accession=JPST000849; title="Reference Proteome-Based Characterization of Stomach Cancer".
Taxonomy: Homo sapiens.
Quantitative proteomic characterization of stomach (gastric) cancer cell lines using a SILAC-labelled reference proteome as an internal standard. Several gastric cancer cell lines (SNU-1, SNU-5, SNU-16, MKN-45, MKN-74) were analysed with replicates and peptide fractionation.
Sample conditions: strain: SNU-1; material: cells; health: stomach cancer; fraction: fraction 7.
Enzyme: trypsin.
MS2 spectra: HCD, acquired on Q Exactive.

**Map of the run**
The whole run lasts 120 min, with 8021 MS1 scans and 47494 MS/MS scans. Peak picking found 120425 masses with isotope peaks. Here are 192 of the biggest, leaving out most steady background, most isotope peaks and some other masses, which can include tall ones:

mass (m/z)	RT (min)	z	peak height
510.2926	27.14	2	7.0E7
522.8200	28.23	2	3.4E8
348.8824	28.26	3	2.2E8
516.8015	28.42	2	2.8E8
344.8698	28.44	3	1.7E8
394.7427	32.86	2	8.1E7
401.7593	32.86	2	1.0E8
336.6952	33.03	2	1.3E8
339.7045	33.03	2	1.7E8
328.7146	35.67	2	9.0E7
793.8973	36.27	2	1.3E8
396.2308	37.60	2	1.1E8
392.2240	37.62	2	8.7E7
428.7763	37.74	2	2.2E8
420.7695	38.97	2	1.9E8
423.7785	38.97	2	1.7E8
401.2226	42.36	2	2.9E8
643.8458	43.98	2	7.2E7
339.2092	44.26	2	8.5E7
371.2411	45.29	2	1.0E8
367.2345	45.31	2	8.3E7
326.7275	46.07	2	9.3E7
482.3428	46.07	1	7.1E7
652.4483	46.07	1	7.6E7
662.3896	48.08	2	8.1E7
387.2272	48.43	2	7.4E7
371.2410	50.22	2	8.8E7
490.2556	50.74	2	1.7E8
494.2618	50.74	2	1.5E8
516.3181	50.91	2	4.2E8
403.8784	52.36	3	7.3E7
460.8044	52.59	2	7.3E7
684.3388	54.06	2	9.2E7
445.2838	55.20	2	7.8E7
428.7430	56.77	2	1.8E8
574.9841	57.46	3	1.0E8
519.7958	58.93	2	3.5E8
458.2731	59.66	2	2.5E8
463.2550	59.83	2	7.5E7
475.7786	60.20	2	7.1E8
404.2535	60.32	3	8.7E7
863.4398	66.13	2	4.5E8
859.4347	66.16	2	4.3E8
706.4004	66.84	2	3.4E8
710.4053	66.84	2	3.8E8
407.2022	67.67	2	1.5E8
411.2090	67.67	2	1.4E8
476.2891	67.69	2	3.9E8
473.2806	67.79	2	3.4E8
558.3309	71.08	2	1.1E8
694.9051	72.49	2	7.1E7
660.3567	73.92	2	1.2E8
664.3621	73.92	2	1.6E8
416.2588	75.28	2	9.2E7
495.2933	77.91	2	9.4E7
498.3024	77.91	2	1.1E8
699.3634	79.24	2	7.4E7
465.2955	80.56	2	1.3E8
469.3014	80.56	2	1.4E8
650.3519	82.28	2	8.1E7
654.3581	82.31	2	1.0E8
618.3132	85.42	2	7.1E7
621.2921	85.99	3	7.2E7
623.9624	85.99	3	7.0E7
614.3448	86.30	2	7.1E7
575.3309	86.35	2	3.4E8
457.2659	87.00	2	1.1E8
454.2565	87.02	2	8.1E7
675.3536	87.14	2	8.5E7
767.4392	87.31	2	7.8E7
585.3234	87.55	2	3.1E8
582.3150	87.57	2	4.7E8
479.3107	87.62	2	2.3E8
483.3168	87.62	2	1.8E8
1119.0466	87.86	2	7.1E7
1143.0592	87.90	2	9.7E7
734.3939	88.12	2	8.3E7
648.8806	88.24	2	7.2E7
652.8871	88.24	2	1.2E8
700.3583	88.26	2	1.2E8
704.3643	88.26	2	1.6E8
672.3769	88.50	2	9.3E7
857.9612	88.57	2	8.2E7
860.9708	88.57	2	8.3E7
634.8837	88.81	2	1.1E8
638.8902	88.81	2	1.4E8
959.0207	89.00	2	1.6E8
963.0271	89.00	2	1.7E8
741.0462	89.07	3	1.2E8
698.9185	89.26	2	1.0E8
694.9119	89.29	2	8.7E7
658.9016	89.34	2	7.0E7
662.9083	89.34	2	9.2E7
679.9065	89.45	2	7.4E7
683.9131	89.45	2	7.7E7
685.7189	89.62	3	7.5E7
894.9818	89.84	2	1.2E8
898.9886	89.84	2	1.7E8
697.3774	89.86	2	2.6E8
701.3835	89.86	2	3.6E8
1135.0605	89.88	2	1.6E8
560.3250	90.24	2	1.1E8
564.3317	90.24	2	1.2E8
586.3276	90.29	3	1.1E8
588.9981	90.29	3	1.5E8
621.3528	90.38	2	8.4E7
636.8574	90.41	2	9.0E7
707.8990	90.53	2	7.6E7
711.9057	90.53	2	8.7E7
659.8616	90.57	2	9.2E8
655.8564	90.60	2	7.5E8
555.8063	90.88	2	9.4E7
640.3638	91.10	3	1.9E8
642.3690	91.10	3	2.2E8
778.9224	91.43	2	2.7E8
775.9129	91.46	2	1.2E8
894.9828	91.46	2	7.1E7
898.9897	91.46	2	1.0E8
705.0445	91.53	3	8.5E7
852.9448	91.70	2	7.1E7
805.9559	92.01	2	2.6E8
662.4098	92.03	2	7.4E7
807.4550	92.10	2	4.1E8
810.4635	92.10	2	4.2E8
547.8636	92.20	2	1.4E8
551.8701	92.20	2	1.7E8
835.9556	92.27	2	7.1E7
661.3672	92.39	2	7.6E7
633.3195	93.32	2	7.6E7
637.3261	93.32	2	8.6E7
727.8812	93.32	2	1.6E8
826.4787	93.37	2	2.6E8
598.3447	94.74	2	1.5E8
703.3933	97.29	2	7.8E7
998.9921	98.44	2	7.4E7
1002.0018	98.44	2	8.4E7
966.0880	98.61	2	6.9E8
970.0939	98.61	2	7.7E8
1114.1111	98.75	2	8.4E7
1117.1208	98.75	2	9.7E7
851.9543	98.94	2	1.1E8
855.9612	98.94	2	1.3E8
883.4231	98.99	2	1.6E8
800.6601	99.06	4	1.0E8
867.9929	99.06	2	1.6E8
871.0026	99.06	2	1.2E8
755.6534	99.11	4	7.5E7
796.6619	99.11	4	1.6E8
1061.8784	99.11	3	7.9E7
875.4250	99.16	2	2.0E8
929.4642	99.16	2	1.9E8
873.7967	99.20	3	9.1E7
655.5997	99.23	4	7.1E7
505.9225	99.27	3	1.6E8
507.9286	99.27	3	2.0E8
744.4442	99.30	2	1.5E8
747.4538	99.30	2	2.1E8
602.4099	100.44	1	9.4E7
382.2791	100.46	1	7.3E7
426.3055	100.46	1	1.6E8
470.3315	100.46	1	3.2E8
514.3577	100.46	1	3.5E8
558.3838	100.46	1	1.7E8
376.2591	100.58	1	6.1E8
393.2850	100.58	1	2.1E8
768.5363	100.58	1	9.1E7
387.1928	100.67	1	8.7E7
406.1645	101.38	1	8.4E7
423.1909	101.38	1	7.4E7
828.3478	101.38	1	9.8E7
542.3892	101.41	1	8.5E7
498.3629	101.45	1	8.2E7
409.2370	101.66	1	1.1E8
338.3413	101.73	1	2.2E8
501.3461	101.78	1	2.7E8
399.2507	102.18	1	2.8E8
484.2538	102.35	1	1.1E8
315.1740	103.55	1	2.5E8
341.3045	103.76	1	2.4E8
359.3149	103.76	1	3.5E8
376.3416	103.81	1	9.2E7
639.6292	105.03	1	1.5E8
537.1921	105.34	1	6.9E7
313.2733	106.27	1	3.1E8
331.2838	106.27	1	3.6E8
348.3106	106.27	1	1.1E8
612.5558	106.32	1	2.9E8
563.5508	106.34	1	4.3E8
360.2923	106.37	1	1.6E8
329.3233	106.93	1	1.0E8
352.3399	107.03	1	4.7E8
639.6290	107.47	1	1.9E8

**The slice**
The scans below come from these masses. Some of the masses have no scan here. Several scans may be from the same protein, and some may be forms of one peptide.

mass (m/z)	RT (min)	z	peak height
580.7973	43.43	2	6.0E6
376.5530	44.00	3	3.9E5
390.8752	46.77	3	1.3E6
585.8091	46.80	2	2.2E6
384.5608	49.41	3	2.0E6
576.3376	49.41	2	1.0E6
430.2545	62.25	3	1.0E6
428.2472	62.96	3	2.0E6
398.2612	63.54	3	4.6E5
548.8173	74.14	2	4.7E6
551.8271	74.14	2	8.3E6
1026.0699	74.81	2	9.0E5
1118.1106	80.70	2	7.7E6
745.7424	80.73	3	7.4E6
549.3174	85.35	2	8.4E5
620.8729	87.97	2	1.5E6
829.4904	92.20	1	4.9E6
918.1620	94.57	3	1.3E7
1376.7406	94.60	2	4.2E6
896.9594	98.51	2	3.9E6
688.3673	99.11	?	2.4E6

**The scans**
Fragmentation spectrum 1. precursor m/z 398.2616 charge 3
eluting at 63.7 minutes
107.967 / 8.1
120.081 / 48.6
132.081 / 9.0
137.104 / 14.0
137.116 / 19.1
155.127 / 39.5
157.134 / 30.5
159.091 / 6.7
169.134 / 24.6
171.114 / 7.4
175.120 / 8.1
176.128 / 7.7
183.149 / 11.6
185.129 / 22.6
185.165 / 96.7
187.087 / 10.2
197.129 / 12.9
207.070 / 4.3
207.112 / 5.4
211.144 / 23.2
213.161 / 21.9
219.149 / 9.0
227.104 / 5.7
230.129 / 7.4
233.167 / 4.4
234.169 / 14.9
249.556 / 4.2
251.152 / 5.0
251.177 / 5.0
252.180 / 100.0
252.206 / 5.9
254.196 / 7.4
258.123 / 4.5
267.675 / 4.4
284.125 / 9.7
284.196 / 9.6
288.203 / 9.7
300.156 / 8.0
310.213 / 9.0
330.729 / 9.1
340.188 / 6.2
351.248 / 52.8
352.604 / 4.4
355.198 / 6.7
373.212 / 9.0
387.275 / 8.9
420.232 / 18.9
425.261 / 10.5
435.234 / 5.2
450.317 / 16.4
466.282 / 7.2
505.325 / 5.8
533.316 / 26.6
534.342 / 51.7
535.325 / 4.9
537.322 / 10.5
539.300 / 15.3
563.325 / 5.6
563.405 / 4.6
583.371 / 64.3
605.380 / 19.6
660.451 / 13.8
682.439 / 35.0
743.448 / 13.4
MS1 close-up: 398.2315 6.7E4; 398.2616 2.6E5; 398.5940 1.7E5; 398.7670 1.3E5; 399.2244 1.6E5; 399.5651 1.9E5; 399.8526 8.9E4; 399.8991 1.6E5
Peak assignments: 137.116 y1-H2O | 155.127 y1 | 176.128 y3^2+ | 254.196 y2 | 284.125 internal GPE | 310.213 internal PLV | 330.729 y6^2+ | 340.188 internal PEL | 351.248 y3 | 387.275 y7^2+ | 420.232 b4 | 450.317 y4 | 505.325 a5 | 533.316 b5 | 563.405 y5 | 660.451 y6 | 743.448 b7
Shortlist:
1. K(+8)GPELPLVPVK(+8) (0.99)
From: U5 small nuclear ribonucleoprotein 40 kDa protein (SNRNP40, Q96DI7)

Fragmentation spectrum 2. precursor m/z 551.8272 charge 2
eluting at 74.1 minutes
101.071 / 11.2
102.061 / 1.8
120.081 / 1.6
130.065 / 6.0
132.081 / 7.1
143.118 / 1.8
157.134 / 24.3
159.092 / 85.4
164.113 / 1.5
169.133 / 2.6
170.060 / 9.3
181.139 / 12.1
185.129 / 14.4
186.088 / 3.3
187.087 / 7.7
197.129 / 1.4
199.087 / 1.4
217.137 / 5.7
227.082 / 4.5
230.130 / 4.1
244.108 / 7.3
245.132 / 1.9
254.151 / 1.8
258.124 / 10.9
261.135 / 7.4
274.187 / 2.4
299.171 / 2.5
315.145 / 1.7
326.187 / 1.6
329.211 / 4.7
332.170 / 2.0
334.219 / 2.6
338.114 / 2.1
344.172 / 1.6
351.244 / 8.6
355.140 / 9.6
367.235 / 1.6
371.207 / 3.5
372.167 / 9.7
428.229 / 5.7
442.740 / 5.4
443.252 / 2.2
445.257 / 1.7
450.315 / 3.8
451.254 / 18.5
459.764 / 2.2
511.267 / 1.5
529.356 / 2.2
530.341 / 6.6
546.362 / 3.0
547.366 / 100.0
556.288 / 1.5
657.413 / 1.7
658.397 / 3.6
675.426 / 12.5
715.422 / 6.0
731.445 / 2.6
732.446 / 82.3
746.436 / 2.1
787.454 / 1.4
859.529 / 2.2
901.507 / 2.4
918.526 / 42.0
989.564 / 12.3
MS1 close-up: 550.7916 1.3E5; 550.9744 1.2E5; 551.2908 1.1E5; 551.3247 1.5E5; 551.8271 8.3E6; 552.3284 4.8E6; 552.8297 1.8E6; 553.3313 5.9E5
Peak assignments: 101.071 imm. Q | 157.134 a2 | 159.092 imm. W | 164.113 y1-NH3 | 169.133 internal PV-CO | 181.139 y1 | 185.129 b2 | 186.088 internal GQ | 197.129 internal PV | 230.130 internal AW-CO | 244.108 internal WG | 254.151 internal PVG | 258.124 internal AW | 274.187 y5^2+ | 315.145 internal AWG | 334.219 y3-NH3 | 351.244 y3 | 367.235 internal PVGL | 371.207 b3 | 372.167 internal WGQ | 428.229 b4 | 450.315 y4 | 451.254 y8-NH3^2+ | 459.764 y8^2+ | 530.341 y5-NH3 | 547.366 y5 | 556.288 b5 | 658.397 y6-NH3 | 675.426 y6 | 715.422 y7-NH3 | 732.446 y7 | 901.507 y8-NH3 | 918.526 y8 | 989.564 y9
Shortlist:
1. LAWGQPVGLR(+6) (0.99)
From: Glutamine--tRNA ligase (QARS1, P47897)

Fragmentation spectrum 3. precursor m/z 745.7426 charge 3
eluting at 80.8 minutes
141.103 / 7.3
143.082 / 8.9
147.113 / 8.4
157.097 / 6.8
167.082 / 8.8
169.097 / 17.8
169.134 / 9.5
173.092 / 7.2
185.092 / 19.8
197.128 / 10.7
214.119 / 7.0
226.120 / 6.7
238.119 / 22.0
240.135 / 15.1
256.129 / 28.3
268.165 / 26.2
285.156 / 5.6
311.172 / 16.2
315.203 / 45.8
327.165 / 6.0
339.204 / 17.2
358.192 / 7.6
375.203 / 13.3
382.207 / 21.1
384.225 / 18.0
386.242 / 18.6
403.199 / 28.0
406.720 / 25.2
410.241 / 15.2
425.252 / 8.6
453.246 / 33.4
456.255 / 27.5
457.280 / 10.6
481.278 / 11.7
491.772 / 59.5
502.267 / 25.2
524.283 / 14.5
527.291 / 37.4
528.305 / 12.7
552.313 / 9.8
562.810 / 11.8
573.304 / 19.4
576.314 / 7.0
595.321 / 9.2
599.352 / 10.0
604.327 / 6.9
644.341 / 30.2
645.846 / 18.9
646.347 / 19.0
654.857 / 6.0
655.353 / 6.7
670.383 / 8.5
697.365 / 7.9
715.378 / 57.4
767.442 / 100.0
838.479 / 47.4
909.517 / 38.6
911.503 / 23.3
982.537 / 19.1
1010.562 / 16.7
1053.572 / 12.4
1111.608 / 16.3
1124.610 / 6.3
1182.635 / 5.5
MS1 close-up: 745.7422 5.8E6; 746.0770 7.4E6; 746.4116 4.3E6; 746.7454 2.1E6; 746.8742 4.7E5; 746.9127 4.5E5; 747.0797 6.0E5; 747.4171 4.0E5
Peak assignments: 141.103 internal AP-CO | 143.082 internal AA | 147.113 y1 | 157.097 a2 | 167.082 b2-H2O | 169.097 internal AP | 169.134 internal PV-CO | 173.092 internal AT | 185.092 b2 | 197.128 internal PV | 214.119 internal AAA | 238.119 b3-H2O | 240.135 internal AAP | 256.129 b3 | 268.165 internal APV | 285.156 internal AAAA | 311.172 internal AAAP | 315.203 y3 | 339.204 internal AAPV | 375.203 a4 | 382.207 internal PAAAA | 384.225 y9^2+ | 386.242 y4 | 403.199 b4 | 410.241 internal PVAAA | 453.246 internal PAAAAA | 457.280 y5 | 502.267 b5 | 573.304 b6 | 599.352 y7 | 644.341 b7 | 670.383 y8 | 697.365 b8-H2O | 715.378 b8 | 767.442 y9 | 838.479 y10 | 909.517 y11 | 911.503 b10 | 982.537 b11 | 1010.562 y12 | 1053.572 b12 | 1111.608 y13 | 1124.610 b13
Shortlist:
1. PSAFVAAAPVAAATTAAPAAAAAPAK (0.99)
From: Large ribosomal subunit protein uL10 (RPLP0, P05388)

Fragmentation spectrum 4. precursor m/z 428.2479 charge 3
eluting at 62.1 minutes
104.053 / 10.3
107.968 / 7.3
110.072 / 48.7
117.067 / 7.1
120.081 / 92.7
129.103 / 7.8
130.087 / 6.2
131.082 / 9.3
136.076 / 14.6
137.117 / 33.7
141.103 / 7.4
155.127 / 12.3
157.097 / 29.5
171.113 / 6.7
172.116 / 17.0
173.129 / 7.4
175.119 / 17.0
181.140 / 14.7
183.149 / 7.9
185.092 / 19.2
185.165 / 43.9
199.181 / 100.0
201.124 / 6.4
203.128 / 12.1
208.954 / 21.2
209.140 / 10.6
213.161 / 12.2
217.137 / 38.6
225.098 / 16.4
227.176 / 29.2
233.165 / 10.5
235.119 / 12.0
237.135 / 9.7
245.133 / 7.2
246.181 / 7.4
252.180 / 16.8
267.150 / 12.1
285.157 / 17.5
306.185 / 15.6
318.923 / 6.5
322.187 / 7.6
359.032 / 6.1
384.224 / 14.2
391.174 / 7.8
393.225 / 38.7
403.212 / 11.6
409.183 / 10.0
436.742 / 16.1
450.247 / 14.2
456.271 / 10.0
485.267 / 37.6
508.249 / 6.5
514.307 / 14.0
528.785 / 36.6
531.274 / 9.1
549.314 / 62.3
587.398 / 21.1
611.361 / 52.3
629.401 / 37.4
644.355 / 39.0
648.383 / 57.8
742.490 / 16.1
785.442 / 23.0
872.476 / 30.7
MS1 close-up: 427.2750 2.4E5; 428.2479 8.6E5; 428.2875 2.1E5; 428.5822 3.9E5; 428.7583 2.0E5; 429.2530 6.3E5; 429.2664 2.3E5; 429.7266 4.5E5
Peak assignments: 110.072 imm. H | 120.081 imm. F | 157.097 internal SP-CO | 173.129 internal LS-CO | 175.119 y1 | 185.092 internal SP | 199.181 a2 | 201.124 internal LS | 209.140 internal HV-CO | 225.098 internal SH | 227.176 b2 | 237.135 internal HV | 322.187 y2 | 393.225 y6^2+ | 409.183 internal SPSH | 436.742 y7^2+ | 450.247 y3 | 485.267 y8^2+ | 528.785 y9^2+ | 549.314 y4 | 648.383 y5 | 785.442 y6 | 872.476 y7
Shortlist:
1. LLSPSHVVQFR (0.99)
From: Polynucleotide 5'-hydroxyl-kinase NOL9 (NOL9, Q5SY16)

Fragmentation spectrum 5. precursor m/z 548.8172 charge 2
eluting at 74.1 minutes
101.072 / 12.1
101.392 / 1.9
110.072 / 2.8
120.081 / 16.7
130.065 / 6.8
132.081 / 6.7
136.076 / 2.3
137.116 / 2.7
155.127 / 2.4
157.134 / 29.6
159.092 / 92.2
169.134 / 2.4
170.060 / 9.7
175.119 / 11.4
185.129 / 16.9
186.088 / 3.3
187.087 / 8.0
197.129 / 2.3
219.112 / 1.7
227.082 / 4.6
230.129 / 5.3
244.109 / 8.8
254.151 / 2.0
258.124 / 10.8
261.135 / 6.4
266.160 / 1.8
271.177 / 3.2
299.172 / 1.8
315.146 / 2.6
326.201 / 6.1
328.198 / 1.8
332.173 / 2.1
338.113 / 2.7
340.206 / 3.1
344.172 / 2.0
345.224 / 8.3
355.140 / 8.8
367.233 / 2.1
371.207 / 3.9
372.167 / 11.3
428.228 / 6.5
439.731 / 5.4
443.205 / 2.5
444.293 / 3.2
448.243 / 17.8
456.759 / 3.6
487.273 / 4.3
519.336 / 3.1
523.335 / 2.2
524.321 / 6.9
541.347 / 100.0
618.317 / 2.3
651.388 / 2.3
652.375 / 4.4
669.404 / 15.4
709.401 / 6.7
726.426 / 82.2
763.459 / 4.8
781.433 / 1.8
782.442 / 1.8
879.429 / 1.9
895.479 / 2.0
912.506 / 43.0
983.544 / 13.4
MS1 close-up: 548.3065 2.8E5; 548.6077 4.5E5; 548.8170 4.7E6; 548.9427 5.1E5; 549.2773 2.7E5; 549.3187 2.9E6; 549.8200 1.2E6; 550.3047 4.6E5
Relative to scan 2, this peptide measures about 6.02 Da lighter. Shared peaks include that scan's b2, b3 and b4. Moved by the same mass, divided by the ion's charge: that scan's y1 to 175.119, y3 to 345.224, y4 to 444.293, y5 to 541.347, y5^2+ to 271.177.
Peak assignments: 101.072 imm. Q | 157.134 a2 | 159.092 imm. W | 169.134 internal PV-CO | 175.119 y1 | 185.129 b2 | 186.088 internal GQ | 197.129 internal PV | 230.129 internal AW-CO | 244.109 internal WG | 254.151 internal PVG | 258.124 internal AW | 271.177 y5^2+ | 315.146 internal AWG | 328.198 y3-NH3 | 345.224 y3 | 367.233 internal PVGL | 371.207 b3 | 372.167 internal WGQ | 428.228 b4 | 443.205 internal AWGQ | 444.293 y4 | 448.243 y8-NH3^2+ | 456.759 y8^2+ | 524.321 y5-NH3 | 541.347 y5 | 652.375 y6-NH3 | 669.404 y6 | 709.401 y7-NH3 | 726.426 y7 | 895.479 y8-NH3 | 912.506 y8 | 983.544 y9
Shortlist:
1. LAWGQPVGLR (0.99)
From: Glutamine--tRNA ligase (QARS1, P47897)

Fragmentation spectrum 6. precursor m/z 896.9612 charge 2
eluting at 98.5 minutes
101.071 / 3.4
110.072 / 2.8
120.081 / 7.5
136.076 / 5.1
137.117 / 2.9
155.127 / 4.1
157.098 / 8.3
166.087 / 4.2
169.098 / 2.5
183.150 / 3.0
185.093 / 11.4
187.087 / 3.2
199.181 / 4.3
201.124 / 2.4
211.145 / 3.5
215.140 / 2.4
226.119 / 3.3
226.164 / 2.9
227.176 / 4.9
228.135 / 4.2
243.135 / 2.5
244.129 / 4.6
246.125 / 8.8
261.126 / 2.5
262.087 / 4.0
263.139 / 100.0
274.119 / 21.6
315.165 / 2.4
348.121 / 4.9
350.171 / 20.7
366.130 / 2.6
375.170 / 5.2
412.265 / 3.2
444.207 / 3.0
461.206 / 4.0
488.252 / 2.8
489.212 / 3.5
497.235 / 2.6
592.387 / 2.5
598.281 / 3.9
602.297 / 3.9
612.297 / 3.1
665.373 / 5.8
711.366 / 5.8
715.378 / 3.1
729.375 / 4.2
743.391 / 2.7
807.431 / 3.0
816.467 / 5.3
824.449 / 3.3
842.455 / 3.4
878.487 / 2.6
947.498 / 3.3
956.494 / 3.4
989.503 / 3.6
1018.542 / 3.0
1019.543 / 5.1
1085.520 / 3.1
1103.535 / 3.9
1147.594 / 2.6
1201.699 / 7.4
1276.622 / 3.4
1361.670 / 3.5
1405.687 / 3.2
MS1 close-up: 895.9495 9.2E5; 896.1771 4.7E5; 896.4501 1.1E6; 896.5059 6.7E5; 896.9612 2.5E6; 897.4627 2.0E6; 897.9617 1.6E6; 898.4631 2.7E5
Peak assignments: 120.081 imm. F | 157.098 b2 | 166.087 y1 | 185.093 internal SP | 199.181 internal LL-CO | 201.124 internal IS | 215.140 internal TL | 227.176 internal LL | 228.135 b3 | 261.126 internal M(ox)L | 262.087 internal NM(ox) | 263.139 y2 | 315.165 b4 | 350.171 y3 | 375.170 internal LNM(ox) | 444.207 b5 | 488.252 internal LLNM(ox) | 489.212 internal NM(ox)LN | 497.235 b6-H2O | 598.281 b7-H2O | 711.366 b8-H2O | 729.375 b8 | 824.449 b9-H2O | 842.455 b9 | 956.494 b10 | 1085.520 b11-H2O | 1103.535 b11
Shortlist:
1. VGASEATLLNM(ox)LNISPF (0.99)
From: Large ribosomal subunit protein uL10 (RPLP0, P05388) (or a close relative)

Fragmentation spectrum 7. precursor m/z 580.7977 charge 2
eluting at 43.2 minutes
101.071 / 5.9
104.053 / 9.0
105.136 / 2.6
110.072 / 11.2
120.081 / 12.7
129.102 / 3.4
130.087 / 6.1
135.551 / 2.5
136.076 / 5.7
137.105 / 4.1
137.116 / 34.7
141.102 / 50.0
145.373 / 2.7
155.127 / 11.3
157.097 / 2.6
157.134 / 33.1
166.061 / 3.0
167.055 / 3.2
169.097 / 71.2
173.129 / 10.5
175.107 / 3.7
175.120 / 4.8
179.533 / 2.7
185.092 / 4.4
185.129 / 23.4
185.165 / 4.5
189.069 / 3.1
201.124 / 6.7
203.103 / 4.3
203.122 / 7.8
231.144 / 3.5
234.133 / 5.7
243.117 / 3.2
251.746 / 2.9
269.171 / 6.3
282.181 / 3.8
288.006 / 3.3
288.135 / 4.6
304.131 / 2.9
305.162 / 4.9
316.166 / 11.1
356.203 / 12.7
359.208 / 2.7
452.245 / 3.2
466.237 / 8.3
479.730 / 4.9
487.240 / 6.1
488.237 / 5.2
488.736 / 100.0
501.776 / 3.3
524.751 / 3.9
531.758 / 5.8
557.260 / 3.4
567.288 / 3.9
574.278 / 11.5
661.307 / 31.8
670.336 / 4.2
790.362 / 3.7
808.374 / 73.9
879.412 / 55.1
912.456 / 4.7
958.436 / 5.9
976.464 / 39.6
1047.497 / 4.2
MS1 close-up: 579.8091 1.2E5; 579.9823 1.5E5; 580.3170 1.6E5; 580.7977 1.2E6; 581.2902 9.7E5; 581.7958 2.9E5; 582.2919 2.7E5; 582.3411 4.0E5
Peak assignments: 104.053 imm. M | 120.081 imm. F | 137.116 y1-H2O | 141.102 internal AP-CO | 155.127 y1 | 157.134 a2 | 169.097 internal AP | 185.129 b2 | 269.171 y2 | 282.181 b3 | 316.166 internal PAF | 356.203 y3 | 479.730 y9-H2O^2+ | 487.240 y4 | 488.736 y9^2+ | 574.278 y5 | 661.307 y6 | 790.362 y7-H2O | 808.374 y7 | 879.412 y8 | 976.464 y9 | 1047.497 y10
Shortlist:
1. IAPAFSSMSNK(+8) (0.99)
From: Thioredoxin-like protein 1 (TXNL1, O43396)

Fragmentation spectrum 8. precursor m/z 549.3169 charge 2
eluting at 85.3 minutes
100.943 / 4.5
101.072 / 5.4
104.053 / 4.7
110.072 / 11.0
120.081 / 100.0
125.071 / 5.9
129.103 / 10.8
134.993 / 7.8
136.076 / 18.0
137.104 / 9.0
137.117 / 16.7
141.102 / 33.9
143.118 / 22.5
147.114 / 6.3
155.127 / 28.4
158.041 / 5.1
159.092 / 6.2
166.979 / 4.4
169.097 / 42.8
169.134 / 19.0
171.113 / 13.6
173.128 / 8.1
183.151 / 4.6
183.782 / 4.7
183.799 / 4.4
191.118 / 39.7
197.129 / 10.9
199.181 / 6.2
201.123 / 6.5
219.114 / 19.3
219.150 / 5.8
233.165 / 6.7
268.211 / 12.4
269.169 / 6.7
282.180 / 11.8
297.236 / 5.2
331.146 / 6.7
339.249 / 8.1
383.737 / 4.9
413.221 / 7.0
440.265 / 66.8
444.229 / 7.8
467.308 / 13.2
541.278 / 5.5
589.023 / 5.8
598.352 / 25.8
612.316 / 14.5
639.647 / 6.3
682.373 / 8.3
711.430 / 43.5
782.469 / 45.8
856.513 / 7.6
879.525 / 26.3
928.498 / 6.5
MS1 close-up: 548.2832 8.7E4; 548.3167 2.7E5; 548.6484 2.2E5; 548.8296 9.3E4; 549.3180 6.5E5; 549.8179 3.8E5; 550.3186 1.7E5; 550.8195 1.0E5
Peak assignments: 101.072 imm. Q | 104.053 imm. M | 120.081 imm. F | 137.117 y1-H2O | 141.102 internal AP-CO | 155.127 y1 | 169.097 internal AP | 191.118 a2 | 219.114 b2 | 268.211 y2 | 282.180 internal PAI | 331.146 internal MQA | 339.249 y3 | 413.221 internal PAIM | 440.265 y8^2+ | 444.229 internal AIMQ | 467.308 y4 | 541.278 internal PAIMQ | 598.352 y5 | 612.316 internal PAIMQA | 711.430 y6 | 782.469 y7 | 879.525 y8
Shortlist:
1. FAPAIMQALK(+8) (0.99)
From: Threonine synthase-like 1 (THNSL1, Q8IYQ7)

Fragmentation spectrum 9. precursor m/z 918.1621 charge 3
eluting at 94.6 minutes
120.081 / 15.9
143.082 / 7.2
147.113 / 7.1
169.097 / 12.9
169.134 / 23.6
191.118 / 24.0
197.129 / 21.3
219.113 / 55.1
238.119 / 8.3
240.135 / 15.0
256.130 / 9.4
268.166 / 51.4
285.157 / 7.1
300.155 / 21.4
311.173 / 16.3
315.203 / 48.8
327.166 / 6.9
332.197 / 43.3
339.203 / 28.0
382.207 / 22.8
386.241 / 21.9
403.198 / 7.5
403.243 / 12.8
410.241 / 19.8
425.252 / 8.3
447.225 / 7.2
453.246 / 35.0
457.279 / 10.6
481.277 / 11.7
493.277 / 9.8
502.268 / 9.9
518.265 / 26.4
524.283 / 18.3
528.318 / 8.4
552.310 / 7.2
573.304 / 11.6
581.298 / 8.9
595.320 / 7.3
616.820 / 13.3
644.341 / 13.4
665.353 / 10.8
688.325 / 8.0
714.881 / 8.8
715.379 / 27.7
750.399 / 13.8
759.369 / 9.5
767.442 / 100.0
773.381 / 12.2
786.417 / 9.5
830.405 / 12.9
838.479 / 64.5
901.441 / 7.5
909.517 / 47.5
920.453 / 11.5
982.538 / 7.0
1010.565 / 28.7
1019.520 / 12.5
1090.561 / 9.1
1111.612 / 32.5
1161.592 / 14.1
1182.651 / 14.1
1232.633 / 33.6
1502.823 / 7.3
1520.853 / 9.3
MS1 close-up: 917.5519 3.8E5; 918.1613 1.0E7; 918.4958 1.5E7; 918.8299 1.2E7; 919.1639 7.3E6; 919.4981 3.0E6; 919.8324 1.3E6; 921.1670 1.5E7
Relative to scan 3, this peptide measures about 517.26 Da heavier. Shared peaks include that scan's y3, y4, y5, y9, y10, y11, y12 and y13. Moved by the same mass: that scan's b3 to 773.381 (b8 here), b4 to 920.453 (b9 here), b5 to 1019.520 (b10 here), b6 to 1090.561 (b11 here), b7 to 1161.592 (b12 here).
Peak assignments: 120.081 imm. F | 143.082 internal AA | 147.113 y1 | 169.097 internal AP | 169.134 internal PV-CO | 191.118 a2 | 197.129 internal PV | 219.113 b2 | 238.119 internal PSA-H2O | 240.135 internal AAP | 256.130 internal PSA | 268.166 internal APV | 285.157 internal AAAA | 300.155 internal LAD | 311.173 internal AAAP | 315.203 y3 | 332.197 b3 | 339.203 internal AAPV | 382.207 internal PAAAA | 386.241 y4 | 403.198 internal PSAF | 410.241 internal PVAAA | 447.225 internal FLAD | 453.246 internal PAAAAA | 457.279 y5 | 502.268 internal PSAFV | 518.265 b5 | 528.318 y6 | 573.304 internal PSAFVA | 767.442 y9 | 773.381 b8 | 838.479 y10 | 909.517 y11 | 920.453 b9 | 1010.565 y12 | 1019.520 b10 | 1090.561 b11 | 1111.612 y13 | 1161.592 b12 | 1182.651 y14 | 1232.633 b13 | 1502.823 y18-H2O | 1520.853 y18
Shortlist:
1. AFLADPSAFVAAAPVAAATTAAPAAAAAPAK (0.99)
From: Large ribosomal subunit protein uL10 (RPLP0, P05388)

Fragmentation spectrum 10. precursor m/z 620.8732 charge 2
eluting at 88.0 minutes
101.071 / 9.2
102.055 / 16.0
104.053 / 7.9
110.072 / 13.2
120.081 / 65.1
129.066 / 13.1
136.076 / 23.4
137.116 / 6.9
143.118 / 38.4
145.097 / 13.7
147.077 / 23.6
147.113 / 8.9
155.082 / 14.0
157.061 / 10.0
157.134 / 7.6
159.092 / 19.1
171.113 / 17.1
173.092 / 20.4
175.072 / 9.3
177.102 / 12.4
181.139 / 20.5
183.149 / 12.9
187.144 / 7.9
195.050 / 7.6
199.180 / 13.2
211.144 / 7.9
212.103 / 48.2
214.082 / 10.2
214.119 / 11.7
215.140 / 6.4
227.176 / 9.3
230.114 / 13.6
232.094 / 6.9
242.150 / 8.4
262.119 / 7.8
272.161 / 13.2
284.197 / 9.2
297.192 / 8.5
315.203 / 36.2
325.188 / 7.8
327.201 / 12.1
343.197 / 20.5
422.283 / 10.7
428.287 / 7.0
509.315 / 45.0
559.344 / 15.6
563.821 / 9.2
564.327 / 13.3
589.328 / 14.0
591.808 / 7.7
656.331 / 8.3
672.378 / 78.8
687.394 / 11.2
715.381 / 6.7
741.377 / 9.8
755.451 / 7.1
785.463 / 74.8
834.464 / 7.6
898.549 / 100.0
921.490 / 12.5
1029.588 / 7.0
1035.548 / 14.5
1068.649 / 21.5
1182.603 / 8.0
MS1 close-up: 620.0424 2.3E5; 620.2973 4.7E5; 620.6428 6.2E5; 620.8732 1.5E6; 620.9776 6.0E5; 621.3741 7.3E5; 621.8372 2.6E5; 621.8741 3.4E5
Peak assignments: 136.076 imm. Y | 143.118 internal GI-CO | 145.097 a2 | 155.082 b2-H2O | 171.113 internal GI | 173.092 b2 | 181.139 y1 | 199.180 internal IL-CO | 212.103 b3-H2O | 227.176 internal IL | 230.114 b3 | 242.150 internal GLA | 272.161 internal TGI | 284.197 internal GIL | 315.203 a4 | 325.188 b4-H2O | 343.197 b4 | 509.315 y5 | 672.378 y6 | 785.463 y7 | 898.549 y8 | 1068.649 y10
Shortlist:
1. ATGILLYGLASR(+6) (0.99)
From: Glutamine--tRNA ligase (QARS1, P47897)

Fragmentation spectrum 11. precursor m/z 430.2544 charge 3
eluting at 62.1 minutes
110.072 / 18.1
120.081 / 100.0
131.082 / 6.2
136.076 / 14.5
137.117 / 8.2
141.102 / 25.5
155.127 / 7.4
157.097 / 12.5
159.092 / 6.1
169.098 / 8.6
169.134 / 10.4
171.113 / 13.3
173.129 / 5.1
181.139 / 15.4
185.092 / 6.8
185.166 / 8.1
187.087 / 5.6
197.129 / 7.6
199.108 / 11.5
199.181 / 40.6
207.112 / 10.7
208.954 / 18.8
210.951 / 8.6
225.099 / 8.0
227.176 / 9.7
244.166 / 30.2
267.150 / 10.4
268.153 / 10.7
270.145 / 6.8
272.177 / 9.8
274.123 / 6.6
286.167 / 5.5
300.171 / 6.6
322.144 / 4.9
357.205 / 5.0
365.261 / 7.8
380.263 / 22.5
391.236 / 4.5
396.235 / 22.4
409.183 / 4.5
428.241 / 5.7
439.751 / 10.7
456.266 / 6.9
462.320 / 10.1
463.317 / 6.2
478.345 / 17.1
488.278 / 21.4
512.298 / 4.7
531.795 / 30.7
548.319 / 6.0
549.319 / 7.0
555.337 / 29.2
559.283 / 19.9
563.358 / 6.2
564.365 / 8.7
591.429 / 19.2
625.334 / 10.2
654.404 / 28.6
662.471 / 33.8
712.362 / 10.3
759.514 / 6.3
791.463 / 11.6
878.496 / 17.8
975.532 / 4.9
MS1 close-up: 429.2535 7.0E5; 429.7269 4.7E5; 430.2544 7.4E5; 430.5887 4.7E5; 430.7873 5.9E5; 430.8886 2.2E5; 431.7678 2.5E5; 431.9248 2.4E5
Relative to scan 4, this peptide measures about 6.02 Da heavier. Shared peaks include scan 4's b2. Shifted by that mass: scan 4's y1 to 181.139, y3 to 456.266, y4 to 555.337, y5 to 654.404, y6 to 791.463.
Peak assignments: 110.072 imm. H | 120.081 imm. F | 157.097 internal SP-CO | 181.139 y1 | 185.092 internal SP | 199.181 a2 | 225.099 internal SH | 227.176 b2 | 396.235 y6^2+ | 409.183 internal SPSH | 439.751 y7^2+ | 456.266 y3 | 488.278 y8^2+ | 531.795 y9^2+ | 555.337 y4 | 654.404 y5 | 791.463 y6 | 878.496 y7
Shortlist:
1. LLSPSHVVQFR(+6) (0.99)
From: Polynucleotide 5'-hydroxyl-kinase NOL9 (NOL9, Q5SY16)

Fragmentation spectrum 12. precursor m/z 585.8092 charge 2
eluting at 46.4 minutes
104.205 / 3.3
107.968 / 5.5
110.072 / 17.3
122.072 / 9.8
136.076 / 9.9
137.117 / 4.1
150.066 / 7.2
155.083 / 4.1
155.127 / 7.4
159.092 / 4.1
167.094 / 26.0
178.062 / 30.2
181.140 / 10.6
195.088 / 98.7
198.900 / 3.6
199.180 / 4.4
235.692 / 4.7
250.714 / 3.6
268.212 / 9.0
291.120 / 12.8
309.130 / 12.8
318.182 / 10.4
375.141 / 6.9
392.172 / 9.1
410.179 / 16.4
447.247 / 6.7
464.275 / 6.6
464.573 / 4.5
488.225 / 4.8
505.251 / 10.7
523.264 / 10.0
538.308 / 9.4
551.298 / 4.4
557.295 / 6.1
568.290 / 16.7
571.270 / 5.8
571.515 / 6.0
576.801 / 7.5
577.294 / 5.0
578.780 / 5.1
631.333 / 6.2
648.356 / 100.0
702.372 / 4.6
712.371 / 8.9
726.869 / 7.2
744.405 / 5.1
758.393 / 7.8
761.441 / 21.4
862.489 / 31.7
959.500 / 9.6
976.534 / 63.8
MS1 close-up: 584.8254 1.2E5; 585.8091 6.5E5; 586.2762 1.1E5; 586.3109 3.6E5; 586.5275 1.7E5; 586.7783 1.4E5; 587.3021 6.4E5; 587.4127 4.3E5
Peak assignments: 110.072 imm. H | 159.092 imm. W | 167.094 a2 | 181.140 y1 | 195.088 b2 | 291.120 b3-H2O | 309.130 b3 | 392.172 b4-H2O | 410.179 b4 | 447.247 y3-NH3 | 464.275 y3 | 505.251 b5-H2O | 523.264 b5 | 551.298 y4 | 557.295 y9^2+ | 576.801 precursor-H2O^2+ | 577.294 precursor-NH3^2+ | 631.333 y5-NH3 | 648.356 y5 | 761.441 y6 | 862.489 y7 | 959.500 y8-NH3 | 976.534 y8
Shortlist:
1. GHNTLPSPWR(+6) (0.99)
From: Glutamine--tRNA ligase (QARS1, P47897)

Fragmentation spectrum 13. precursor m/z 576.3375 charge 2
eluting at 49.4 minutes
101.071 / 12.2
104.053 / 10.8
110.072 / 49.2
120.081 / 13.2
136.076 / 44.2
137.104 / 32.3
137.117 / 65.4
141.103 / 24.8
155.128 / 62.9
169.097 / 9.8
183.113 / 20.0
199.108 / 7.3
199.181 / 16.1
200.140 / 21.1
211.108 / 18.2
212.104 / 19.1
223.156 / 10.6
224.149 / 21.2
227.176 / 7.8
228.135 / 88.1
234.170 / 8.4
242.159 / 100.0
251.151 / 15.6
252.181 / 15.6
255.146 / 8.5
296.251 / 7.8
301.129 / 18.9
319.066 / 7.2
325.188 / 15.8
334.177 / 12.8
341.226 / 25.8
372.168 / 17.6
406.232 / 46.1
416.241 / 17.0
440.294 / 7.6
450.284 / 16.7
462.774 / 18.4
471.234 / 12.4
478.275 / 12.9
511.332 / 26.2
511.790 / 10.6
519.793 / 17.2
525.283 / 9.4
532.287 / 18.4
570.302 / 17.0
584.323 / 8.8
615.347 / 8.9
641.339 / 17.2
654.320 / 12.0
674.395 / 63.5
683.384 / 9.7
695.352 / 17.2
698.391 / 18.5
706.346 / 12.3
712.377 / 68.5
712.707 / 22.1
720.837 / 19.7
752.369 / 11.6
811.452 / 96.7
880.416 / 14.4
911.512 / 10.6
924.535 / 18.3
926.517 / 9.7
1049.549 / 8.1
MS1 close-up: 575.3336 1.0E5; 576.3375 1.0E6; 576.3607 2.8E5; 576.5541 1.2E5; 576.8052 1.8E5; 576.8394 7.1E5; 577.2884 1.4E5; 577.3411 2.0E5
Peak assignments: 110.072 imm. H | 136.076 imm. Y | 137.117 y1-H2O | 155.128 y1 | 200.140 a2 | 211.108 b2-NH3 | 223.156 internal LH-CO | 224.149 y2-H2O | 228.135 b2 | 242.159 y2 | 251.151 internal LH | 301.129 internal HY | 334.177 internal YAV | 341.226 y3 | 372.168 internal HYA | 406.232 b7^2+ | 440.294 y4 | 450.284 a4 | 462.774 y8^2+ | 471.234 internal HYAV | 478.275 b4 | 511.332 y5 | 519.793 y9^2+ | 641.339 b5 | 674.395 y6 | 695.352 b6-NH3 | 712.377 b6 | 811.452 b7 | 924.535 y8
Shortlist:
1. LNLHYAVVSK(+8) (0.99)
From: Glutamine--tRNA ligase (QARS1, P47897)

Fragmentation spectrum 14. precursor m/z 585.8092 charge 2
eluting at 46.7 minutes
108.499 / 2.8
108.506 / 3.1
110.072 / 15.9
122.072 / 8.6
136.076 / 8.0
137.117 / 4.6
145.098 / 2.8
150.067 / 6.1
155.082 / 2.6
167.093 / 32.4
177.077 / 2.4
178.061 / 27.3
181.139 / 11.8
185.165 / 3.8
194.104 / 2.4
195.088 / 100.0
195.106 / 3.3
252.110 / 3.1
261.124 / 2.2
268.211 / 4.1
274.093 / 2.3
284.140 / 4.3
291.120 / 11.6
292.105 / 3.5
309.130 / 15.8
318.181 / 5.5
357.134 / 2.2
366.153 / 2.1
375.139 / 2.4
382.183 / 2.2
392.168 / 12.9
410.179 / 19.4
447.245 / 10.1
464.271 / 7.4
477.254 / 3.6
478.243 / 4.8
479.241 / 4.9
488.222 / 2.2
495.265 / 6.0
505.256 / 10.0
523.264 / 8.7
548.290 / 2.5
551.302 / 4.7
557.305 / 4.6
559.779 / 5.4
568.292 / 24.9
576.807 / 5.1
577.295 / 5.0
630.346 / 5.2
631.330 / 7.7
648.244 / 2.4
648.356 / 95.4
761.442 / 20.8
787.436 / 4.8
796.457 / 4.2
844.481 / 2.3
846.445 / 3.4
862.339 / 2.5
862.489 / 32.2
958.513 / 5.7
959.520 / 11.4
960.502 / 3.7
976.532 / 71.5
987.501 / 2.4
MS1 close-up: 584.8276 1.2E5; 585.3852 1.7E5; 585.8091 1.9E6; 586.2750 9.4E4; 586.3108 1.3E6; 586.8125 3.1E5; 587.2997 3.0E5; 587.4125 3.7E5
Same precursor as scan 12 and at about the same time. Recurring here: scan 12's y1, y3, y4, y5, y6, y7, y8 and y9^2+.
Peak assignments: 110.072 imm. H | 167.093 a2 | 177.077 b2-H2O | 181.139 y1 | 195.088 b2 | 252.110 internal HN | 284.140 internal PW | 291.120 b3-H2O | 292.105 b3-NH3 | 309.130 b3 | 382.183 a4 | 392.168 b4-H2O | 410.179 b4 | 447.245 y3-NH3 | 464.271 y3 | 495.265 a5 | 505.256 b5-H2O | 523.264 b5 | 548.290 y9-H2O^2+ | 551.302 y4 | 557.305 y9^2+ | 576.807 precursor-H2O^2+ | 577.295 precursor-NH3^2+ | 630.346 y5-H2O | 631.330 y5-NH3 | 648.356 y5 | 761.442 y6 | 844.481 y7-H2O | 862.489 y7 | 958.513 y8-H2O | 976.532 y8
Shortlist:
1. GHNTLPSPWR(+6) (0.99)
From: Glutamine--tRNA ligase (QARS1, P47897)

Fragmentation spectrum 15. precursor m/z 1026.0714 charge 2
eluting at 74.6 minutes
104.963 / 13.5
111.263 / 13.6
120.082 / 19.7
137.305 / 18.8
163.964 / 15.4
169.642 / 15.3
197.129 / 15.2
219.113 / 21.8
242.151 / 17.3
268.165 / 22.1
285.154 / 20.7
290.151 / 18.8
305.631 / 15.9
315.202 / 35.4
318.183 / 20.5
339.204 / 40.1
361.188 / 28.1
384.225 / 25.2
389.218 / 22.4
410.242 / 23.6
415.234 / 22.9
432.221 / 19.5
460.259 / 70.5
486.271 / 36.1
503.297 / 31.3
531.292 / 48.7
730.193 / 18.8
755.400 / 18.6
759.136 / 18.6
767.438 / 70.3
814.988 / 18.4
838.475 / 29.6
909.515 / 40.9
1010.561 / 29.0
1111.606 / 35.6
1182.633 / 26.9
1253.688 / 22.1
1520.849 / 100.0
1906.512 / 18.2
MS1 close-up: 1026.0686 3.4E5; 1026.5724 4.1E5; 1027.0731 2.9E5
Relative to scan 3, this peptide measures about 184.08 Da lighter. The peaks in common include that scan's y3, y9, y10, y11, y12 and y13. Moved by the same mass: that scan's b5 to 318.183 (b3 here), b6 to 389.218 (b4 here), b7 to 460.259 (b5 here), b8 to 531.292 (b6 here).
Peak assignments: 120.082 imm. F | 197.129 internal PV | 219.113 b2 | 242.151 internal VAA | 268.165 internal APV | 285.154 internal AAAA | 315.202 y3 | 318.183 b3 | 339.204 internal AAPV | 389.218 b4 | 410.242 internal PVAAA | 460.259 b5 | 503.297 a6 | 531.292 b6 | 767.438 y9 | 838.475 y10 | 909.515 y11 | 1010.561 y12 | 1111.606 y13 | 1182.633 y14 | 1253.688 y15 | 1520.849 y18
Shortlist:
1. AFVAAAPVAAATTAAPAAAAAPAK (0.99)
From: Large ribosomal subunit protein uL10 (RPLP0, P05388)

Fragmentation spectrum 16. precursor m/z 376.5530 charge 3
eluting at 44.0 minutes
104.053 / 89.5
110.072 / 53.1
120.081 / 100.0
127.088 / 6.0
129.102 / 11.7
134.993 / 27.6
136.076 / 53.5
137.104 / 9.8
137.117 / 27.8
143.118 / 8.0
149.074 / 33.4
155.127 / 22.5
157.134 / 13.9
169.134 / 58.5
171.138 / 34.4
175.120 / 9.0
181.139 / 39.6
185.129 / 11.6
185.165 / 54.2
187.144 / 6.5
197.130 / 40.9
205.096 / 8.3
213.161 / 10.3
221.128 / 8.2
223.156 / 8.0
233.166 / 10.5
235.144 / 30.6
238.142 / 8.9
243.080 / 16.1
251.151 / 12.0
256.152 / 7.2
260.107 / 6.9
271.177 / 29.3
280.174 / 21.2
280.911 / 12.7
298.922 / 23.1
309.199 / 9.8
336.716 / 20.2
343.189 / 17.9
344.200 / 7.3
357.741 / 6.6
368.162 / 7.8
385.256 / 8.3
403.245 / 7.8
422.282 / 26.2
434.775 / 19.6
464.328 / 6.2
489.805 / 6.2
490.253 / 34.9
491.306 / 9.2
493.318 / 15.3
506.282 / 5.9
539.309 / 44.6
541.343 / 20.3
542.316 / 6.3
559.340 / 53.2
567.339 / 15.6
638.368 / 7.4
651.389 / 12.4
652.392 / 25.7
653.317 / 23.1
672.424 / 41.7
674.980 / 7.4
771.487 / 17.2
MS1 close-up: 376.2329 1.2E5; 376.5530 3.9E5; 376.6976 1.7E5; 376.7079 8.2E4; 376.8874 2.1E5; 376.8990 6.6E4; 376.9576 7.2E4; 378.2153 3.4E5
Peak assignments: 104.053 imm. M | 110.072 imm. H | 181.139 y1 | 243.080 b2-NH3 | 260.107 b2 | 280.174 y4^2+ | 309.199 y2 | 336.716 y5^2+ | 422.282 y3 | 434.775 y7^2+ | 542.316 y4-NH3 | 559.340 y4 | 672.424 y5 | 771.487 y6
Shortlist:
1. MQPVIHLQR(+6) (0.99)
From: Kinetochore-associated protein NSL1 homolog (NSL1, Q96IY1)

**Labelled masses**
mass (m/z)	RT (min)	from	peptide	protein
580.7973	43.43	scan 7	IAPAFSSMSNK(+8)	TXNL1
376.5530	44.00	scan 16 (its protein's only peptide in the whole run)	MQPVIHLQR(+6)	NSL1 (rests on one peptide)
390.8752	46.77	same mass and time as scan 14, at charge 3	GHNTLPSPWR(+6)	QARS1
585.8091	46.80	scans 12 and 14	GHNTLPSPWR(+6)	QARS1
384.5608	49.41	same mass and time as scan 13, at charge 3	LNLHYAVVSK(+8)	QARS1
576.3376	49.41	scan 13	LNLHYAVVSK(+8)	QARS1
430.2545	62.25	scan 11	LLSPSHVVQFR(+6)	NOL9
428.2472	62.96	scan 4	LLSPSHVVQFR	NOL9
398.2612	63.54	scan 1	K(+8)GPELPLVPVK(+8)	SNRNP40
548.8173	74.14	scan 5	LAWGQPVGLR	QARS1
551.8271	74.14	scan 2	LAWGQPVGLR(+6)	QARS1
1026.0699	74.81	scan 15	AFVAAAPVAAATTAAPAAAAAPAK	RPLP0
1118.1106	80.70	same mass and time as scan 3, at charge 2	PSAFVAAAPVAAATTAAPAAAAAPAK	RPLP0
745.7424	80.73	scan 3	PSAFVAAAPVAAATTAAPAAAAAPAK	RPLP0
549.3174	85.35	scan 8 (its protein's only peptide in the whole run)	FAPAIMQALK(+8)	THNSL1 (rests on one peptide)
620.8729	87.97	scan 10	ATGILLYGLASR(+6)	QARS1
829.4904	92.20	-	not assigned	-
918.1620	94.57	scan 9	AFLADPSAFVAAAPVAAATTAAPAAAAAPAK	RPLP0
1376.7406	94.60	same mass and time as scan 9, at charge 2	AFLADPSAFVAAAPVAAATTAAPAAAAAPAK	RPLP0
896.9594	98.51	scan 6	VGASEATLLNM(ox)LNISPF	RPLP0 (or a close relative)
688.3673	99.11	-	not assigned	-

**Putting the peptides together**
- Scans 2, 5, 10, 12, 13 and 14: 4 peptides of Glutamine--tRNA ligase (QARS1, P47897). These scans cover residues 51-62, 367-376, 487-496 and 630-639 of its 775 residues.
- Scans 3, 6, 9 and 15: 4 peptides of Large ribosomal subunit protein uL10 (RPLP0, P05388). These scans cover residues 167-183 and 267-297 of its 317 residues. 1 of the peptides could also come from a close relative.